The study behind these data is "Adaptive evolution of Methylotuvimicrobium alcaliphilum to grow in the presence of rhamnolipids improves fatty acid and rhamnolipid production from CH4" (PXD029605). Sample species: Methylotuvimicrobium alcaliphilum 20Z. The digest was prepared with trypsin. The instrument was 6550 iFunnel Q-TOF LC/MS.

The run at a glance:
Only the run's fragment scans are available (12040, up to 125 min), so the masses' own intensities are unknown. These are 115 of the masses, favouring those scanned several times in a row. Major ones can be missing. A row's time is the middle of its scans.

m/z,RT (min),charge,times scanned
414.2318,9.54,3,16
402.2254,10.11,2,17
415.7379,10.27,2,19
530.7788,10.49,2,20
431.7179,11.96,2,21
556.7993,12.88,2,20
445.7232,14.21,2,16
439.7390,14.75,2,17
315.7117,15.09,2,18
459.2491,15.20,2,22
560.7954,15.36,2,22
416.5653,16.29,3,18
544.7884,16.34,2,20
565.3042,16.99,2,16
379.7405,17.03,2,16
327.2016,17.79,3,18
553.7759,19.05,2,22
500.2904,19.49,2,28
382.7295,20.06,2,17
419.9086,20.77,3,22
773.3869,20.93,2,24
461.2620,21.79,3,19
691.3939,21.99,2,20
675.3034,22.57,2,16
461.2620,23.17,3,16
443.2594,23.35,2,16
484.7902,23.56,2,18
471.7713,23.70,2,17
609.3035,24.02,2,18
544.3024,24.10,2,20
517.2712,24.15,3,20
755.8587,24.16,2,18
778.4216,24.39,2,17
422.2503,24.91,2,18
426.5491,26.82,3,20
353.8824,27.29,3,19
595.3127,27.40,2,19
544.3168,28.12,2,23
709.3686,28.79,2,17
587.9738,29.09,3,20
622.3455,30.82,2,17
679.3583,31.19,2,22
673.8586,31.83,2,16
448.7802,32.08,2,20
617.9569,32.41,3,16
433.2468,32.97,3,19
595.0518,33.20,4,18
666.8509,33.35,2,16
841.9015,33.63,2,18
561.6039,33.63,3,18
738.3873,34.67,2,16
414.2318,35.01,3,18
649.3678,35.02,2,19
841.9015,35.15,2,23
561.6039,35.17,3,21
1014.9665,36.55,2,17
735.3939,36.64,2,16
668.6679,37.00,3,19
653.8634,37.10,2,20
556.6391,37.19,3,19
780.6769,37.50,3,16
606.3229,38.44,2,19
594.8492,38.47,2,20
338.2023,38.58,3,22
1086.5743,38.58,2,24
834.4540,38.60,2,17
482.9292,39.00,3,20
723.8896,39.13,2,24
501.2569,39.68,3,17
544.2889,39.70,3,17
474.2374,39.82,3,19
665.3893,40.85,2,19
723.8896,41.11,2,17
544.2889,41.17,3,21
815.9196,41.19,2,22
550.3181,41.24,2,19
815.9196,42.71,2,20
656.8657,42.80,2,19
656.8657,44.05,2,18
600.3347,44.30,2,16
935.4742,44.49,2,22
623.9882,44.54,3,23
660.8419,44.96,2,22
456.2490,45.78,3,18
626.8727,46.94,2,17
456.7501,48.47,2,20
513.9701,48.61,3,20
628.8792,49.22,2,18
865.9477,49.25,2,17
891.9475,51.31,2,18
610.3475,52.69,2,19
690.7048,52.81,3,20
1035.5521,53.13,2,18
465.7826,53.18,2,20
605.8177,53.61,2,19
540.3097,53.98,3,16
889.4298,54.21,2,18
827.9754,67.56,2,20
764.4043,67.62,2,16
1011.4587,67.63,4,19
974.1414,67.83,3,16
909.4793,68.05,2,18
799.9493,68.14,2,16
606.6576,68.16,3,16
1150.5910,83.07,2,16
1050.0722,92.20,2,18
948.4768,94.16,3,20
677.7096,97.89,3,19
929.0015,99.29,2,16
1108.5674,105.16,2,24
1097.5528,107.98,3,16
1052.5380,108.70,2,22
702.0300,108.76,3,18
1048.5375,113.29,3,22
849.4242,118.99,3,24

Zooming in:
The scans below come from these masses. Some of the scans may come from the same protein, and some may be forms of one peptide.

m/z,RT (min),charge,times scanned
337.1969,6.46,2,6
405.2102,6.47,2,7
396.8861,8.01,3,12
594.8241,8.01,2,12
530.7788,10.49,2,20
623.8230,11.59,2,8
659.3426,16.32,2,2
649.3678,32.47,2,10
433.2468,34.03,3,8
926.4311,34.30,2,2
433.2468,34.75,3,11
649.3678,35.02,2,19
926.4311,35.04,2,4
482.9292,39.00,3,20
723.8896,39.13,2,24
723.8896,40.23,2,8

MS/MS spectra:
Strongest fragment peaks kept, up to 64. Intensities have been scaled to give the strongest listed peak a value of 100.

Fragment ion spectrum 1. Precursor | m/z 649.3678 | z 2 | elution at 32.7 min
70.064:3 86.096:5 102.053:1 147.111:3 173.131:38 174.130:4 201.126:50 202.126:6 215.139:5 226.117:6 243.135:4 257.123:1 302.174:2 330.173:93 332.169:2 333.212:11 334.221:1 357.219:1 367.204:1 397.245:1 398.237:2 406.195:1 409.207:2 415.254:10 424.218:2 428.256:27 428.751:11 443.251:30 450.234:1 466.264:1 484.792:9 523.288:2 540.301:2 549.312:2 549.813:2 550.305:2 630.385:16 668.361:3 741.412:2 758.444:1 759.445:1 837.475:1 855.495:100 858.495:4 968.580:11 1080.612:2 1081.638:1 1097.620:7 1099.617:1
Marked peaks:
147.111  y1
333.212  y3
630.385  y6
758.444  y7
855.495  y8
428.256  y8++
968.580  y9
484.792  y9++
1097.620  y10
549.312  y10++
201.126  b2
443.251  b4
540.301  b5
668.361  b6
415.254  y4-NH3
741.412  y7-NH3
837.475  y8-H2O
1080.612  y10-NH3
173.131  a2
302.174  a3
215.139  internal LE-CO
226.117  internal PQ
243.135  internal LE
424.218  internal PQPT
523.288  internal PQPTV
70.064  Imm-P
86.096  Imm-L/I
549.813  y10++ isotope
Likeliest peptide: SLELPQPTVSVK [99%]
Protein: Particulate methane monooxygenase, B subunit (pmoB, G4SZ64)

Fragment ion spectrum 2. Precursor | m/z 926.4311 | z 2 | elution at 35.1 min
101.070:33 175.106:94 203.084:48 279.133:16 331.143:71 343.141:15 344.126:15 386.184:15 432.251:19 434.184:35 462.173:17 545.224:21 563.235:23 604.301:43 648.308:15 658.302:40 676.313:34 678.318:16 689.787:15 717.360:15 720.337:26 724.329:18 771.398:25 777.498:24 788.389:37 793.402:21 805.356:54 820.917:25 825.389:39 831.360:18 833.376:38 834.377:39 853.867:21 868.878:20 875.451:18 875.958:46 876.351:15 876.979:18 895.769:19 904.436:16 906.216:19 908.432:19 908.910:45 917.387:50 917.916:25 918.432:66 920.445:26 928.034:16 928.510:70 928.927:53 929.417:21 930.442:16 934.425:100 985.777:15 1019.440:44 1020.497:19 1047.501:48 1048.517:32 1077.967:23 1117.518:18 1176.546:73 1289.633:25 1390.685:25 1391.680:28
Marked peaks:
432.251  y4
604.301  y6
833.376  y8
934.425  y9
1047.501  y10
1176.546  y11
1289.633  y12
1390.685  y13
825.389  y15++
203.084  b2
331.143  b3
563.235  b5
676.313  b6
805.356  b7
918.432  b8
917.387  y9-NH3
545.224  b5-H2O
658.302  b6-H2O
917.916  p-NH3++
101.070  Imm-Q
834.377  y8 isotope
1391.680  y13 isotope
Likeliest peptide: AMQMTLEITNN(+0.98)GDSAVR [98%]
Protein: Particulate methane monooxygenase, B subunit (pmoB, G4SZ64)

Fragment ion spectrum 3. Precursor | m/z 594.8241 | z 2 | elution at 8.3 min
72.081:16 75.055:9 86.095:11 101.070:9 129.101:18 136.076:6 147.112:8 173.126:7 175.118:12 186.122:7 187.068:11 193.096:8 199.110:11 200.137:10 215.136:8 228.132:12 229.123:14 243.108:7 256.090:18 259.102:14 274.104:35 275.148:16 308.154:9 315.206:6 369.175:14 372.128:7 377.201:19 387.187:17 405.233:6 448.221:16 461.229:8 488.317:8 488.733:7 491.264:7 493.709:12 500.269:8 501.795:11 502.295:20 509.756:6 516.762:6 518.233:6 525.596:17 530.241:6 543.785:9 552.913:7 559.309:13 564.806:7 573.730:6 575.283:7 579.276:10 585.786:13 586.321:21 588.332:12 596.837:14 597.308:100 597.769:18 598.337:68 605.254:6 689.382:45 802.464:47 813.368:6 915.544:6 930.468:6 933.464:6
Marked peaks:
147.112  y1
588.332  y5
689.382  y6
802.464  y7
915.544  y8
501.795  y9++
559.309  y10++
274.104  b3
387.187  b4
500.269  b5
129.101  y1-H2O
256.090  b3-H2O
369.175  b4-H2O
586.321  p-NH3++
86.095  Imm-L/I
Likeliest peptide: ADSLITPTDKK [99%]
Protein: Particulate methane monooxygenase, B subunit (pmoB, G4SZ64)

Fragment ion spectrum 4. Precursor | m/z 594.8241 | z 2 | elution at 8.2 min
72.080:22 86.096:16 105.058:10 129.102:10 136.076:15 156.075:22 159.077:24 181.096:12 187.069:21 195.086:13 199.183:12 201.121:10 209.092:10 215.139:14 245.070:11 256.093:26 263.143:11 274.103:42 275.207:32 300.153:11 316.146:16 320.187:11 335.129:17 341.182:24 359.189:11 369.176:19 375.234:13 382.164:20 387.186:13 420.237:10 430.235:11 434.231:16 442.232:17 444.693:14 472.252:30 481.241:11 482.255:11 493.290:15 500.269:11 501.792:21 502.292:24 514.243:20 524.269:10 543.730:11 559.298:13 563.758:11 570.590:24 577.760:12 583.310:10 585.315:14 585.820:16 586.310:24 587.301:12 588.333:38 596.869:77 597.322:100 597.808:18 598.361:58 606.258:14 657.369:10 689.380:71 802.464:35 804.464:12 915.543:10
The same precursor as scan 3 and at about the same time. Recurring here: scan 3's b3, b4, b5, y5, y6, y7, y8 and y9++.
Marked peaks:
275.207  y2
588.333  y5
689.380  y6
802.464  y7
915.543  y8
501.792  y9++
187.069  b2
274.103  b3
387.186  b4
500.269  b5
129.102  y1-H2O
256.093  b3-H2O
369.176  b4-H2O
482.255  b5-H2O
583.310  b6-H2O
159.077  a2
359.189  a4
585.820  p-H2O++
586.310  p-NH3++
300.153  internal TPT
316.146  internal DSL
86.096  Imm-L/I
502.292  y9++ isotope
Likeliest peptide: ADSLITPTDKK [99%]
Protein: Particulate methane monooxygenase, B subunit (pmoB, G4SZ64)

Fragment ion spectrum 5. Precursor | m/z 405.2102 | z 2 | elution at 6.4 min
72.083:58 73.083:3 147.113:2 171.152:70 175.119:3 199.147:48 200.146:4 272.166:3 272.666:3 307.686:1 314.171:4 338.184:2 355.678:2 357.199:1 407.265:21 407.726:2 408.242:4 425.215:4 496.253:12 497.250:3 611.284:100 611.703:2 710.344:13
Marked peaks:
175.119  y1
338.184  y2
425.215  y3
496.253  y4
611.284  y5
710.344  y6
355.678  y6++
199.147  b2
314.171  b3
171.152  a2
72.083  Imm-V
Likeliest peptide: VVDASYR [99%]
Protein: Particulate methane monooxygenase, B subunit (pmoB, G4SZ64)

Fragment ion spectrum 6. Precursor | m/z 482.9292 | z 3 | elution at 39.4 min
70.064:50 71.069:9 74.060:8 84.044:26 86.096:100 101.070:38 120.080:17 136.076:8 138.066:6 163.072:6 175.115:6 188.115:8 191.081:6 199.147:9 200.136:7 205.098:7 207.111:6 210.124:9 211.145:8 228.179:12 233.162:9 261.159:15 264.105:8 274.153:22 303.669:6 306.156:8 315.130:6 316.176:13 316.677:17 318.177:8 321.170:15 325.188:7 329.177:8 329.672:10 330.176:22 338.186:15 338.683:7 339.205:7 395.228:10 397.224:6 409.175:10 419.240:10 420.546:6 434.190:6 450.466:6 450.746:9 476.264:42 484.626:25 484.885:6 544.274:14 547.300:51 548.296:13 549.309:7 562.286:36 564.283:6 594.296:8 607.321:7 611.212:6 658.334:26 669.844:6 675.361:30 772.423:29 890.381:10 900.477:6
Marked peaks:
306.156  y2
419.240  y3
210.124  y3++
476.264  y4
547.300  y5
274.153  y5++
675.361  y6
338.186  y6++
562.286  b5
772.423  b7
900.477  b8
658.334  y6-NH3
329.672  y6-NH3++
544.274  b5-H2O
211.145  internal PL
70.064  Imm-P
74.060  Imm-T
84.044  Imm-Q-NH3
86.096  Imm-L/I
101.070  Imm-Q
136.076  Imm-Y
Likeliest peptide: YPVTTPLQAGLMR [99%]
Protein: Particulate methane monooxygenase, B subunit (pmoB, G4SZ64)

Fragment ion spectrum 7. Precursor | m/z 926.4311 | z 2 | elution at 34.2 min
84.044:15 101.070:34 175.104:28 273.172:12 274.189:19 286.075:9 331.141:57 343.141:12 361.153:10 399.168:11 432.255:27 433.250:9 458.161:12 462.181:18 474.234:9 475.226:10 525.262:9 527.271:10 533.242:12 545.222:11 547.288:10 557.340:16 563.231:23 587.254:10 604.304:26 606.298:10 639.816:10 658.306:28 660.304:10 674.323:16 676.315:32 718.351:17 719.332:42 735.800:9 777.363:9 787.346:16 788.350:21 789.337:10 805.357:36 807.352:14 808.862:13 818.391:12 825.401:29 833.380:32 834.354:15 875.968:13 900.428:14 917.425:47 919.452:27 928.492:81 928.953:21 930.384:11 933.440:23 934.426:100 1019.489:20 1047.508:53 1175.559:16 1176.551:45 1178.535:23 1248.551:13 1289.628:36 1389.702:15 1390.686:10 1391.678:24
Same precursor as scan 2. Shared peaks include scan 2's y6, y8, y9, y10, y11, y12, y13 and y15++.
Marked peaks:
274.189  y2
432.255  y4
547.288  y5
604.304  y6
719.332  y7
833.380  y8
934.426  y9
1047.508  y10
1176.551  y11
1289.628  y12
1390.686  y13
825.401  y15++
331.141  b3
462.181  b4
563.231  b5
676.315  b6
805.357  b7
1019.489  b9
1248.551  b11
545.222  b5-H2O
658.306  b6-H2O
787.346  b7-H2O
900.428  b8-H2O
777.363  a7
917.425  p-H2O++
343.141  internal QMT-H2O
361.153  internal QMT
84.044  Imm-E-H2O
101.070  Imm-Q
Likeliest peptide: AMQMTLEITNN(+0.98)GDSAVR [85%]; AMQMTLEITN(+0.98)NGDSAVR [10%]
The doubt is over which residue is modified.
Protein: Particulate methane monooxygenase, B subunit (pmoB, G4SZ64)

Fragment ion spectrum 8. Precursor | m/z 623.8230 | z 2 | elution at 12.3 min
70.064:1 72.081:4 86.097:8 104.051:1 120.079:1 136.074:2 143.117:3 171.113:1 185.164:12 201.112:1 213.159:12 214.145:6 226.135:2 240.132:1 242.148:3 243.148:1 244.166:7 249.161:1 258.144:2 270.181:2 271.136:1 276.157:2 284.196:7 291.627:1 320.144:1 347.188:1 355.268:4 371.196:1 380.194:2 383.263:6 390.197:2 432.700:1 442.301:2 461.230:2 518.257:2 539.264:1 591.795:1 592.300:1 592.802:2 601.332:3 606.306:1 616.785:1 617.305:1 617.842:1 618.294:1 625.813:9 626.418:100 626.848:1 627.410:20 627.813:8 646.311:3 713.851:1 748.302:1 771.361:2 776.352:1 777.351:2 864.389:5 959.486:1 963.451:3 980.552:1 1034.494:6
Marked peaks:
276.157  y2
390.197  y3
461.230  y4
646.311  y6
777.351  y7
864.389  y8
432.700  y8++
963.451  y9
1034.494  y10
213.159  b2
284.196  b3
383.263  b4
601.332  b6
258.144  y2-H2O
185.164  a2
355.268  a4
270.181  internal VAV
72.081  Imm-V
86.097  Imm-L/I
104.051  Imm-M
Likeliest peptide: IVAVSMGQANEK [99%]
Protein: Particulate methane monooxygenase, B subunit (pmoB, G4SZ64)

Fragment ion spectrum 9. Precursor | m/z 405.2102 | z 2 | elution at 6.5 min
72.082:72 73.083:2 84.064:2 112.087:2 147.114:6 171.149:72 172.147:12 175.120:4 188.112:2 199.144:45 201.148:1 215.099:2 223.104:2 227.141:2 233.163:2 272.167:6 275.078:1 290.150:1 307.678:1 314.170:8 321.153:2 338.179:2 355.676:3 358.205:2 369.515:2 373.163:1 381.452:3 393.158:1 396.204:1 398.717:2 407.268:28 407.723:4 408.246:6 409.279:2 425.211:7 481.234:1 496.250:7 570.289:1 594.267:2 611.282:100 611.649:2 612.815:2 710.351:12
Same precursor as scan 5 and at about the same time. Recurring here: that scan's b3, y1, y2, y3, y4, y5, y6 and y6++.
Marked peaks:
175.120  y1
338.179  y2
425.211  y3
496.250  y4
611.282  y5
710.351  y6
355.676  y6++
199.144  b2
314.170  b3
321.153  y2-NH3
171.149  a2
396.204  p-H2O++
72.082  Imm-V
112.087  Imm-R-NH3
Likeliest peptide: VVDASYR [99%]
Protein: Particulate methane monooxygenase, B subunit (pmoB, G4SZ64)

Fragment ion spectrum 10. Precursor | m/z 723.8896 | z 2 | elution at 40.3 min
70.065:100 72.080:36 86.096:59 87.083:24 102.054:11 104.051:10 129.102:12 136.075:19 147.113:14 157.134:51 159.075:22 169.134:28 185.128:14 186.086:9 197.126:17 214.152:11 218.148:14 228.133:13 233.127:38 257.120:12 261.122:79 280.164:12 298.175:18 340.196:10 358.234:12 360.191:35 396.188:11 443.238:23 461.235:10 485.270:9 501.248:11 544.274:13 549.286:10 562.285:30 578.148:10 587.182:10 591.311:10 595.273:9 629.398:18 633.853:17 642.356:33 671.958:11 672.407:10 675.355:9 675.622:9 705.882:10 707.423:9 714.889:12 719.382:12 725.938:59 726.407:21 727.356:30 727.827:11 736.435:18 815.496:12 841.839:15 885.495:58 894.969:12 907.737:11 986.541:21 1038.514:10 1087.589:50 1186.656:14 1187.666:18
Marked peaks:
675.355  y6
885.495  y8
986.541  y9
1087.589  y10
1186.656  y11
642.356  y12++
261.122  b2
360.191  b3
461.235  b4
562.285  b5
544.274  b5-H2O
233.127  a2
714.889  p-H2O++
169.134  internal PV-CO
197.126  internal PV
280.164  internal PVT-H2O
298.175  internal PVT
70.065  Imm-P
72.080  Imm-V
86.096  Imm-L/I
104.051  Imm-M
136.075  Imm-Y
1187.666  y11 isotope
Likeliest peptide: YPVTTPLQAGLMR [99%]
Protein: Particulate methane monooxygenase, B subunit (pmoB, G4SZ64)

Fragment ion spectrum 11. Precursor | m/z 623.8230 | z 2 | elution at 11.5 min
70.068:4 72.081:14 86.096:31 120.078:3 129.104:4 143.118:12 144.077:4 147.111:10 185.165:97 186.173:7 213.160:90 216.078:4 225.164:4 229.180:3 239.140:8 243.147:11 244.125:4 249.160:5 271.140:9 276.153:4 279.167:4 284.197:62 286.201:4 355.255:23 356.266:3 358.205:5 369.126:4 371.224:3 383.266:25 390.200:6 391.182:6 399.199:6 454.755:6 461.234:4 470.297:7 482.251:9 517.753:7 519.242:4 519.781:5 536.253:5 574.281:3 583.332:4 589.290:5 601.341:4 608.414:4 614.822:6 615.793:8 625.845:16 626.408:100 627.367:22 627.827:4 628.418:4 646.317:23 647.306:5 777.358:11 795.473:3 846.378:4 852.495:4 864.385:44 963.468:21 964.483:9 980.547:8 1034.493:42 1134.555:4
Same precursor as scan 8. Shared peaks include scan 8's y2, y3, y4, y6, y7, y8, y9 and y10.
Marked peaks:
147.111  y1
276.153  y2
390.200  y3
461.234  y4
589.290  y5
646.317  y6
777.358  y7
864.385  y8
963.468  y9
1034.493  y10
517.753  y10++
213.160  b2
284.197  b3
383.266  b4
470.297  b5
601.341  b6
129.104  y1-H2O
846.378  y8-H2O
583.332  b6-H2O
185.165  a2
614.822  p-H2O++
72.081  Imm-V
86.096  Imm-L/I
Likeliest peptide: IVAVSMGQANEK [99%]
Protein: Particulate methane monooxygenase, B subunit (pmoB, G4SZ64)

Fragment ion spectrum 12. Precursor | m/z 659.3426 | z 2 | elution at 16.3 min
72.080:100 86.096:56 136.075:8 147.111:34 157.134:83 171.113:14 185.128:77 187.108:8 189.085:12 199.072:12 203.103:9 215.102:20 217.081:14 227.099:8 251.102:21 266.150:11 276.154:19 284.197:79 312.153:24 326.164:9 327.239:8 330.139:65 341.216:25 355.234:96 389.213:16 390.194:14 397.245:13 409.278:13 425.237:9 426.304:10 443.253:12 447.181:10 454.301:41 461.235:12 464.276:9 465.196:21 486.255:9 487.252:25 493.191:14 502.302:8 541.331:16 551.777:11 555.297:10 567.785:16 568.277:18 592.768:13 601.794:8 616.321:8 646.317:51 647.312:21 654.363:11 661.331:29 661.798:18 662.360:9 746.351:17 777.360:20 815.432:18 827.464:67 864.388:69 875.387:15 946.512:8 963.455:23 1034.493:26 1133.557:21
Against scan 8, this peptide measures about 71.04 Da heavier. Shared peaks include scan 8's y2, y3, y4, y6, y7, y8, y9 and y10. Moved by the same mass: scan 8's b2 to 284.197 (b3 here), b3 to 355.234 (b4 here), b4 to 454.301 (b5 here).
Marked peaks:
147.111  y1
276.154  y2
390.194  y3
461.235  y4
646.317  y6
777.360  y7
864.388  y8
963.455  y9
1034.493  y10
1133.557  y11
185.128  b2
284.197  b3
355.234  b4
454.301  b5
541.331  b6
654.363  b7-H2O
157.134  a2
327.239  a4
426.304  a5
171.113  internal VA
187.108  internal VS
72.080  Imm-V
86.096  Imm-L/I
Likeliest peptide: AIVAVSMGQANEK [99%]
Protein: Particulate methane monooxygenase, B subunit (pmoB, G4SZ64)

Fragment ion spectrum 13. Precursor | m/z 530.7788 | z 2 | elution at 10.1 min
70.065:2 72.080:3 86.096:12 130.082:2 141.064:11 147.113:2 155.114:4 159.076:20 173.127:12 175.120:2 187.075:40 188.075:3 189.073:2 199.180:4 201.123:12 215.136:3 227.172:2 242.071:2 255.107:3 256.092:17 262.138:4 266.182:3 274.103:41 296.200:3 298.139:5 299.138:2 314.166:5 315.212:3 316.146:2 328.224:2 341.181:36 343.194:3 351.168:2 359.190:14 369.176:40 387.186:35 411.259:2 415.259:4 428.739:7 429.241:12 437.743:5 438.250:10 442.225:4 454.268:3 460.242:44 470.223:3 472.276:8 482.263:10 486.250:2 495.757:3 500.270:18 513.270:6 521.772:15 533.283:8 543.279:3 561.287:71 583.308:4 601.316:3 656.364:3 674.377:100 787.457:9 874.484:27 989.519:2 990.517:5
Against scan 3, the neutral mass is about 128.09 Da lighter. Shared peaks include that scan's b3, b4, b5 and y1. Moved by the same mass, divided by the ion's charge: scan 3's y5 to 460.242 (y4 here), y6 to 561.287 (y5 here), y7 to 674.377 (y6 here), y8 to 787.457 (y7 here), y9++ to 437.743 (y8++ here).
Marked peaks:
147.113  y1
262.138  y2
460.242  y4
561.287  y5
674.377  y6
787.457  y7
874.484  y8
437.743  y8++
989.519  y9
274.103  b3
387.186  b4
500.270  b5
601.316  b6
442.225  y4-H2O
543.279  y5-H2O
656.364  y6-H2O
428.739  y8-H2O++
429.241  y8-NH3++
486.250  y9-H2O++
256.092  b3-H2O
369.176  b4-H2O
482.263  b5-H2O
583.308  b6-H2O
159.076  a2
359.190  a4
472.276  a5
521.772  p-H2O++
173.127  internal SL-CO
201.123  internal SL
215.136  internal IT
328.224  internal LIT
70.065  Imm-P
86.096  Imm-L/I
Likeliest peptide: ADSLITPTDK [99%]
Protein: Particulate methane monooxygenase, B subunit (pmoB, G4SZ64)

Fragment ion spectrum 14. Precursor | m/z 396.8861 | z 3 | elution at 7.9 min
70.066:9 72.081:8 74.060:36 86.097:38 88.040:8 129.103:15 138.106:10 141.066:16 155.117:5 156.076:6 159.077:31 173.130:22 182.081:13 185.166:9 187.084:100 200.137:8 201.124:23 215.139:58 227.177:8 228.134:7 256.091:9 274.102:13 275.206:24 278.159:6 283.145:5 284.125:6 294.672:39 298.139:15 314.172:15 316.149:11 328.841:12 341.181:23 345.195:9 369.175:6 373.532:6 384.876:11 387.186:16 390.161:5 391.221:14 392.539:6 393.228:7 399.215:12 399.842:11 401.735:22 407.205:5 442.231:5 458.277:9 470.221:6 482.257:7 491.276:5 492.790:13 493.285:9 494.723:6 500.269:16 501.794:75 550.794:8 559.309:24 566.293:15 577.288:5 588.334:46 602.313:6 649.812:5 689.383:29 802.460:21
Same neutral mass as scan 3, in a different charge state and at about the same time. Shared peaks include that scan's b3, b4, b5, y5, y6, y7, y9++ and y10++.
Marked peaks:
74.060  y1++
275.206  y2
138.106  y2++
491.276  y4
588.334  y5
294.672  y5++
689.383  y6
345.195  y6++
802.460  y7
401.735  y7++
458.277  y8++
501.794  y9++
559.309  y10++
274.102  b3
387.186  b4
500.269  b5
129.103  y1-H2O
393.228  y7-NH3++
492.790  y9-H2O++
493.285  y9-NH3++
550.794  y10-NH3++
256.091  b3-H2O
369.175  b4-H2O
482.257  b5-H2O
159.077  a2
201.124  internal SL
215.139  internal IT
227.177  internal LI
298.139  internal DSL-H2O
316.149  internal DSL
442.231  internal PTDK
70.066  Imm-P
86.097  Imm-L/I
88.040  Imm-D
Likeliest peptide: ADSLITPTDKK [99%]
Protein: Particulate methane monooxygenase, B subunit (pmoB, G4SZ64)

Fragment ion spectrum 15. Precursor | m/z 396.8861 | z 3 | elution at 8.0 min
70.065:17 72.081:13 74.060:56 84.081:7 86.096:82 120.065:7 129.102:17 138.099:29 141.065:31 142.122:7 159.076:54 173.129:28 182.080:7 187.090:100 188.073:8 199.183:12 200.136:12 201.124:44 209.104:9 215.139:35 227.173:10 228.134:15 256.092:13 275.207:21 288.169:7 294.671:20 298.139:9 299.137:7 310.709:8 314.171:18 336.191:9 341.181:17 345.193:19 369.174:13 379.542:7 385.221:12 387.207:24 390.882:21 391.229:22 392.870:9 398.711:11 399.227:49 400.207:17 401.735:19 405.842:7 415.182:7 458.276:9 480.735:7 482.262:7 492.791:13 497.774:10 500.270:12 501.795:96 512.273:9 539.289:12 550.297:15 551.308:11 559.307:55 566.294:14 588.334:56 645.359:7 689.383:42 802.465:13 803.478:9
Same precursor as scan 14 and at about the same time. Recurring here: scan 14's y5++, y6, y6++, y7, y7++, y8++, y9++ and y10++.
Marked peaks:
74.060  y1++
275.207  y2
588.334  y5
294.671  y5++
689.383  y6
345.193  y6++
802.465  y7
401.735  y7++
458.276  y8++
501.795  y9++
559.307  y10++
500.270  b5
129.102  y1-H2O
336.191  y6-H2O++
492.791  y9-H2O++
550.297  y10-H2O++
256.092  b3-H2O
369.174  b4-H2O
482.262  b5-H2O
159.076  a2
390.882  p-H2O+++
173.129  internal SL-CO
201.124  internal SL
215.139  internal IT
227.173  internal LI
415.182  internal TPTD
70.065  Imm-P
84.081  Imm-K-NH3
86.096  Imm-L/I
Likeliest peptide: ADSLITPTDKK [99%]
Protein: Particulate methane monooxygenase, B subunit (pmoB, G4SZ64)

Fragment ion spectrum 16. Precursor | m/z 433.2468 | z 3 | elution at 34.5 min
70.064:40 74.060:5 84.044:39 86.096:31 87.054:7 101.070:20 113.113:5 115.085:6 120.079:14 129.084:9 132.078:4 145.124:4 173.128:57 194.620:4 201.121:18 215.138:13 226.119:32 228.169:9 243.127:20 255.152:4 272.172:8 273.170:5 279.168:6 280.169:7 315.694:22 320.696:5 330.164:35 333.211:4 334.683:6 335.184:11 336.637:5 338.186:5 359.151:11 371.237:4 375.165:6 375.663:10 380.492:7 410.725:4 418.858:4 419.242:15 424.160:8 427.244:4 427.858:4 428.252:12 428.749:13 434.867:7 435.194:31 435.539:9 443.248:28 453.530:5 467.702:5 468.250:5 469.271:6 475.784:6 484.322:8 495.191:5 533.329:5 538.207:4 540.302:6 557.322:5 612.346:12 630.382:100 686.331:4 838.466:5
The same neutral mass as scan 1, in a different charge state, but 2 min later. The peaks in common include scan 1's b2, b4, b5, y3, y6 and y8++.
Marked peaks:
74.060  y1++
333.211  y3
533.329  y5
630.382  y6
315.694  y6++
428.252  y8++
201.121  b2
330.164  b3
443.248  b4
540.302  b5
228.169  y2-H2O
838.466  y8-NH3
419.242  y8-H2O++
475.784  y9-H2O++
173.128  a2
427.244  p-H2O+++
226.119  internal PQ
70.064  Imm-P
84.044  Imm-E-H2O
86.096  Imm-L/I
101.070  Imm-Q
Likeliest peptide: SLELPQPTVSVK [99%]
Protein: Particulate methane monooxygenase, B subunit (pmoB, G4SZ64)

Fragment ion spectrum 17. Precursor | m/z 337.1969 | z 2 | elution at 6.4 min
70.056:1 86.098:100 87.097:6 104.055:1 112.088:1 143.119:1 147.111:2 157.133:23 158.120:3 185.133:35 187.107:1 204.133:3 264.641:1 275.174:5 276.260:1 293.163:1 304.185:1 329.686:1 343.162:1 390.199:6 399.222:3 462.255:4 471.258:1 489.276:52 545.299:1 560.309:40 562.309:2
Marked peaks:
147.111  y1
204.133  y2
275.174  y3
390.199  y4
489.276  y5
560.309  y6
399.222  b4
187.107  y2-NH3
471.258  y5-H2O
157.133  a2
343.162  internal VDAG
86.098  Imm-L/I
Likeliest peptide: IAVDAGK [99%]
Protein: Particulate methane monooxygenase, B subunit (pmoB, G4SZ64)

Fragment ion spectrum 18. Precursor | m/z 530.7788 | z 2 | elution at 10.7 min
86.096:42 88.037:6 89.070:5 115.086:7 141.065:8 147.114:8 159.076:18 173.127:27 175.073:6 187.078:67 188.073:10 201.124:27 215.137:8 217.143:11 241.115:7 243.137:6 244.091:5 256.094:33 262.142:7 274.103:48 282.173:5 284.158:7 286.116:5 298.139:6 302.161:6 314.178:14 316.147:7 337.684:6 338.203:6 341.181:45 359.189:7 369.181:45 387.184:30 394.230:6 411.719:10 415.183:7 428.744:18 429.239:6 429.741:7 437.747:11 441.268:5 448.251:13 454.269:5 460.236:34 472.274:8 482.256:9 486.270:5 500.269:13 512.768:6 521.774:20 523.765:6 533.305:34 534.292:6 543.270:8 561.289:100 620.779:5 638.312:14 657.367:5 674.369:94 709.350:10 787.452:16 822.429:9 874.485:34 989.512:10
The same precursor as scan 13. Recurring here: that scan's y2, y4, y5, y6, y7, y8, y8++ and y9.
Marked peaks:
147.114  y1
262.142  y2
460.236  y4
561.289  y5
674.369  y6
337.684  y6++
787.452  y7
394.230  y7++
874.485  y8
437.747  y8++
989.512  y9
274.103  b3
387.184  b4
500.269  b5
543.270  y5-H2O
428.744  y8-H2O++
429.239  y8-NH3++
256.094  b3-H2O
369.181  b4-H2O
482.256  b5-H2O
159.076  a2
359.189  a4
472.274  a5
521.774  p-H2O++
173.127  internal SL-CO
201.124  internal SL
215.137  internal IT
298.139  internal DSL-H2O
316.147  internal DSL
415.183  internal TPTD
86.096  Imm-L/I
Likeliest peptide: ADSLITPTDK [99%]
Protein: Particulate methane monooxygenase, B subunit (pmoB, G4SZ64)

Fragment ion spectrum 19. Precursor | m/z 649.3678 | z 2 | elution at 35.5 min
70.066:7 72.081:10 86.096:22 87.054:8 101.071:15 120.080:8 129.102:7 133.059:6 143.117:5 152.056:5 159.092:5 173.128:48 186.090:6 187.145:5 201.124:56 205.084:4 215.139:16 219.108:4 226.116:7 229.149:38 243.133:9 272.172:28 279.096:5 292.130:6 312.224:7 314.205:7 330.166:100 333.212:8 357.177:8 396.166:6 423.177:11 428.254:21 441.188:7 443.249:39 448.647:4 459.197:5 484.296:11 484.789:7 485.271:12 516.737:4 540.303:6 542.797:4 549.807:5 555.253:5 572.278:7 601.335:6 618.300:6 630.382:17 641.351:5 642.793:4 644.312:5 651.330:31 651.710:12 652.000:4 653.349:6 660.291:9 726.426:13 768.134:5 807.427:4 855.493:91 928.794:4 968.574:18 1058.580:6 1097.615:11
The same precursor as scan 1, but 3 min later. Recurring here: that scan's b5, y3, y6, y8, y8++, y9, y9++ and y10.
Marked peaks:
333.212  y3
630.382  y6
855.493  y8
428.254  y8++
968.574  y9
484.789  y9++
1097.615  y10
201.124  b2
330.166  b3
443.249  b4
540.303  b5
129.102  y1-H2O
651.330  b6-NH3
173.128  a2
215.139  internal LE-CO
243.133  internal LE
70.066  Imm-P
72.081  Imm-V
86.096  Imm-L/I
101.071  Imm-Q
Likeliest peptide: SLELPQPTVSVK [99%]
Protein: Particulate methane monooxygenase, B subunit (pmoB, G4SZ64)

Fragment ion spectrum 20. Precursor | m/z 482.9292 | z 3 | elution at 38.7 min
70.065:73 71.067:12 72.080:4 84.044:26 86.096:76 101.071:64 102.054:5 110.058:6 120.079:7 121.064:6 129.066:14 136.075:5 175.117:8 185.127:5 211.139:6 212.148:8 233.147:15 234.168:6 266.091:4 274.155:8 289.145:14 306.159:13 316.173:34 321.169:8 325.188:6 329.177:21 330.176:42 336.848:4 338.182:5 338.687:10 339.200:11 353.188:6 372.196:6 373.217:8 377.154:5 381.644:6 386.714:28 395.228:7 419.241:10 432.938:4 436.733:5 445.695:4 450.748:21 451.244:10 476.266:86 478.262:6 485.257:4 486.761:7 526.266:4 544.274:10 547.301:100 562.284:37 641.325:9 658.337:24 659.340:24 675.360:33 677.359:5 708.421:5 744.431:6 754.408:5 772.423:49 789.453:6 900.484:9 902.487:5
Same precursor as scan 6. The peaks in common include scan 6's b8, y2, y3, y4, y5, y5++, y6 and y6++.
Marked peaks:
175.117  y1
306.159  y2
419.241  y3
476.266  y4
547.301  y5
274.155  y5++
675.360  y6
338.182  y6++
562.284  b5
659.340  b6
772.423  b7
900.484  b8
658.337  y6-NH3
485.257  y9-NH3++
544.274  b5-H2O
641.325  b6-H2O
754.408  b7-H2O
744.431  a7
129.066  internal AG
339.200  internal PLQ
70.065  Imm-P
72.080  Imm-V
84.044  Imm-Q-NH3
86.096  Imm-L/I
101.071  Imm-Q
136.075  Imm-Y
71.067  Imm-P isotope
Likeliest peptide: YPVTTPLQAGLMR [98%]
Protein: Particulate methane monooxygenase, B subunit (pmoB, G4SZ64)

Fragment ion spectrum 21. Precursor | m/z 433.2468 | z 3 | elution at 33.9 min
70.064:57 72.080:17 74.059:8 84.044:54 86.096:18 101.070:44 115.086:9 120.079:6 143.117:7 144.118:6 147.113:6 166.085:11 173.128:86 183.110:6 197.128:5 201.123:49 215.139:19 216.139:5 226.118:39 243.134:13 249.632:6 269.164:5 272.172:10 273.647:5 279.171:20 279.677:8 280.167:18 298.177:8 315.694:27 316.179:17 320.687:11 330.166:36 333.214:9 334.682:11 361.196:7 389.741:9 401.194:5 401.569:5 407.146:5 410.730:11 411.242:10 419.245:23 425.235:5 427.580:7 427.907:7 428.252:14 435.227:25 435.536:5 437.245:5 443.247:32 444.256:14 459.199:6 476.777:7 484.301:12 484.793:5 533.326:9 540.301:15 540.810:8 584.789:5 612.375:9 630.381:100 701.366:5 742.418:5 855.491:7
The same precursor as scan 16. The peaks in common include that scan's b4, b5, y1++, y3, y5, y6, y6++ and y8++.
Marked peaks:
147.113  y1
74.059  y1++
333.214  y3
533.326  y5
630.381  y6
315.694  y6++
855.491  y8
428.252  y8++
484.793  y9++
201.123  b2
330.166  b3
443.247  b4
540.301  b5
612.375  y6-H2O
419.245  y8-H2O++
540.810  y10-NH3++
183.110  b2-H2O
425.235  b4-H2O
173.128  a2
427.580  p-NH3+++
215.139  internal LE-CO
226.118  internal PQ
243.134  internal LE
280.167  internal PTV-H2O
298.177  internal PTV
70.064  Imm-P
72.080  Imm-V
84.044  Imm-E-H2O
86.096  Imm-L/I
101.070  Imm-Q
Likeliest peptide: SLELPQPTVSVK [99%]
Protein: Particulate methane monooxygenase, B subunit (pmoB, G4SZ64)

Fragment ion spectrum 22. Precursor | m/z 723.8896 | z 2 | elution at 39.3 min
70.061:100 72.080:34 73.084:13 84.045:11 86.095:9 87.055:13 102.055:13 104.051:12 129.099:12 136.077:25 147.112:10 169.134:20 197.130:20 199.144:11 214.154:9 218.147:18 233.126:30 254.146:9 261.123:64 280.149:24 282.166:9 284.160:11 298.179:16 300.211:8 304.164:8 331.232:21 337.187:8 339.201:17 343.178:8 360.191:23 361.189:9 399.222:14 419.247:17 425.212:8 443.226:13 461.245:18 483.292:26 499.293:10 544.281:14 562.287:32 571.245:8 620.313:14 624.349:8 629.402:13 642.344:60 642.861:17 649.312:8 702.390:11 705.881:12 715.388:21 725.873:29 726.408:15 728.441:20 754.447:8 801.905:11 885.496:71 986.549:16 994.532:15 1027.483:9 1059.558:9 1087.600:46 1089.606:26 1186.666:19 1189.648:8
The same precursor as scan 10. The peaks in common include that scan's b2, b3, b4, b5, y8, y9, y10 and y11.
Marked peaks:
419.247  y3
885.496  y8
986.549  y9
1087.600  y10
1186.666  y11
261.123  b2
360.191  b3
461.245  b4
562.287  b5
443.226  b4-H2O
544.281  b5-H2O
233.126  a2
715.388  p-NH3++
298.179  internal PVT
399.222  internal PVTT
72.080  Imm-V
84.045  Imm-Q-NH3
86.095  Imm-L/I
104.051  Imm-M
136.077  Imm-Y
Likeliest peptide: YPVTTPLQAGLMR [90%]
Protein: Particulate methane monooxygenase, B subunit (pmoB, G4SZ64)

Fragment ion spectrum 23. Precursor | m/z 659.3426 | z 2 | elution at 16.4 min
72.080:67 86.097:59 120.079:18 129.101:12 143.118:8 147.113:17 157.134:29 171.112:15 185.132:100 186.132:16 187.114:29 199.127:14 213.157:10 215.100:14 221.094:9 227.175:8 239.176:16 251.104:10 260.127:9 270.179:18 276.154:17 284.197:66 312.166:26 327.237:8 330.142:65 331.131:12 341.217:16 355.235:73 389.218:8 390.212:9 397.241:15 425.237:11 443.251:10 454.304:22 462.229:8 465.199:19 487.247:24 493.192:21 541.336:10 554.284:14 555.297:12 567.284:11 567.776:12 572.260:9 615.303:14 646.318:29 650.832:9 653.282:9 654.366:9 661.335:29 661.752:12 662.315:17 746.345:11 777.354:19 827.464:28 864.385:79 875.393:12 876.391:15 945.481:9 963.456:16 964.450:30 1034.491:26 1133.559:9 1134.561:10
The same precursor as scan 12 and at about the same time. Shared peaks include that scan's y1, y2, y6, y7, y8, y9, y10 and y11.
Marked peaks:
147.113  y1
276.154  y2
646.318  y6
777.354  y7
864.385  y8
963.456  y9
1034.491  y10
1133.559  y11
567.284  y11++
185.132  b2
284.197  b3
355.235  b4
454.304  b5
541.336  b6
129.101  y1-H2O
572.260  y5-NH3
615.303  y12-NH3++
654.366  b7-H2O
157.134  a2
327.237  a4
650.832  p-NH3++
143.118  internal VA-CO
171.112  internal VA
270.179  internal VAV
72.080  Imm-V
86.097  Imm-L/I
1134.561  y11 isotope
Likeliest peptide: AIVAVSMGQANEK [99%]
Protein: Particulate methane monooxygenase, B subunit (pmoB, G4SZ64)

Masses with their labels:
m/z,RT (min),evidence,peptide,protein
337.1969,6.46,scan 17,IAVDAGK,pmoB
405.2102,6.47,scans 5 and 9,VVDASYR,pmoB
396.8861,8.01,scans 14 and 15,ADSLITPTDKK,pmoB
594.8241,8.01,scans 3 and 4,ADSLITPTDKK,pmoB
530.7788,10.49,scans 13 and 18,ADSLITPTDK,pmoB
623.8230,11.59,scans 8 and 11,IVAVSMGQANEK,pmoB
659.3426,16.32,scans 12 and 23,AIVAVSMGQANEK,pmoB
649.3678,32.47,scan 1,SLELPQPTVSVK,pmoB
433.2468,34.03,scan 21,SLELPQPTVSVK,pmoB
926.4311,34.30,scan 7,AMQMTLEITNN(+0.98)GDSAVR (site uncertain),pmoB
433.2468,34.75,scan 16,SLELPQPTVSVK,pmoB
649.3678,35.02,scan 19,SLELPQPTVSVK,pmoB
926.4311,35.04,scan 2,AMQMTLEITNN(+0.98)GDSAVR,pmoB
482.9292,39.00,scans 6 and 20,YPVTTPLQAGLMR,pmoB
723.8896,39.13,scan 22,YPVTTPLQAGLMR,pmoB
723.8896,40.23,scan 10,YPVTTPLQAGLMR,pmoB

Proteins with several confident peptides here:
- Scans 1, 2, 3, 4, 5, 6, 7, 8, 9, 10, 11, 12, 13, 14, 15, 16, 17, 18, 19, 20, 21, 22 and 23: 9 peptides of Particulate methane monooxygenase, B subunit (pmoB, G4SZ64). These scans cover residues 217-234, 245-270, 274-292 and 297-313 of its 414 residues.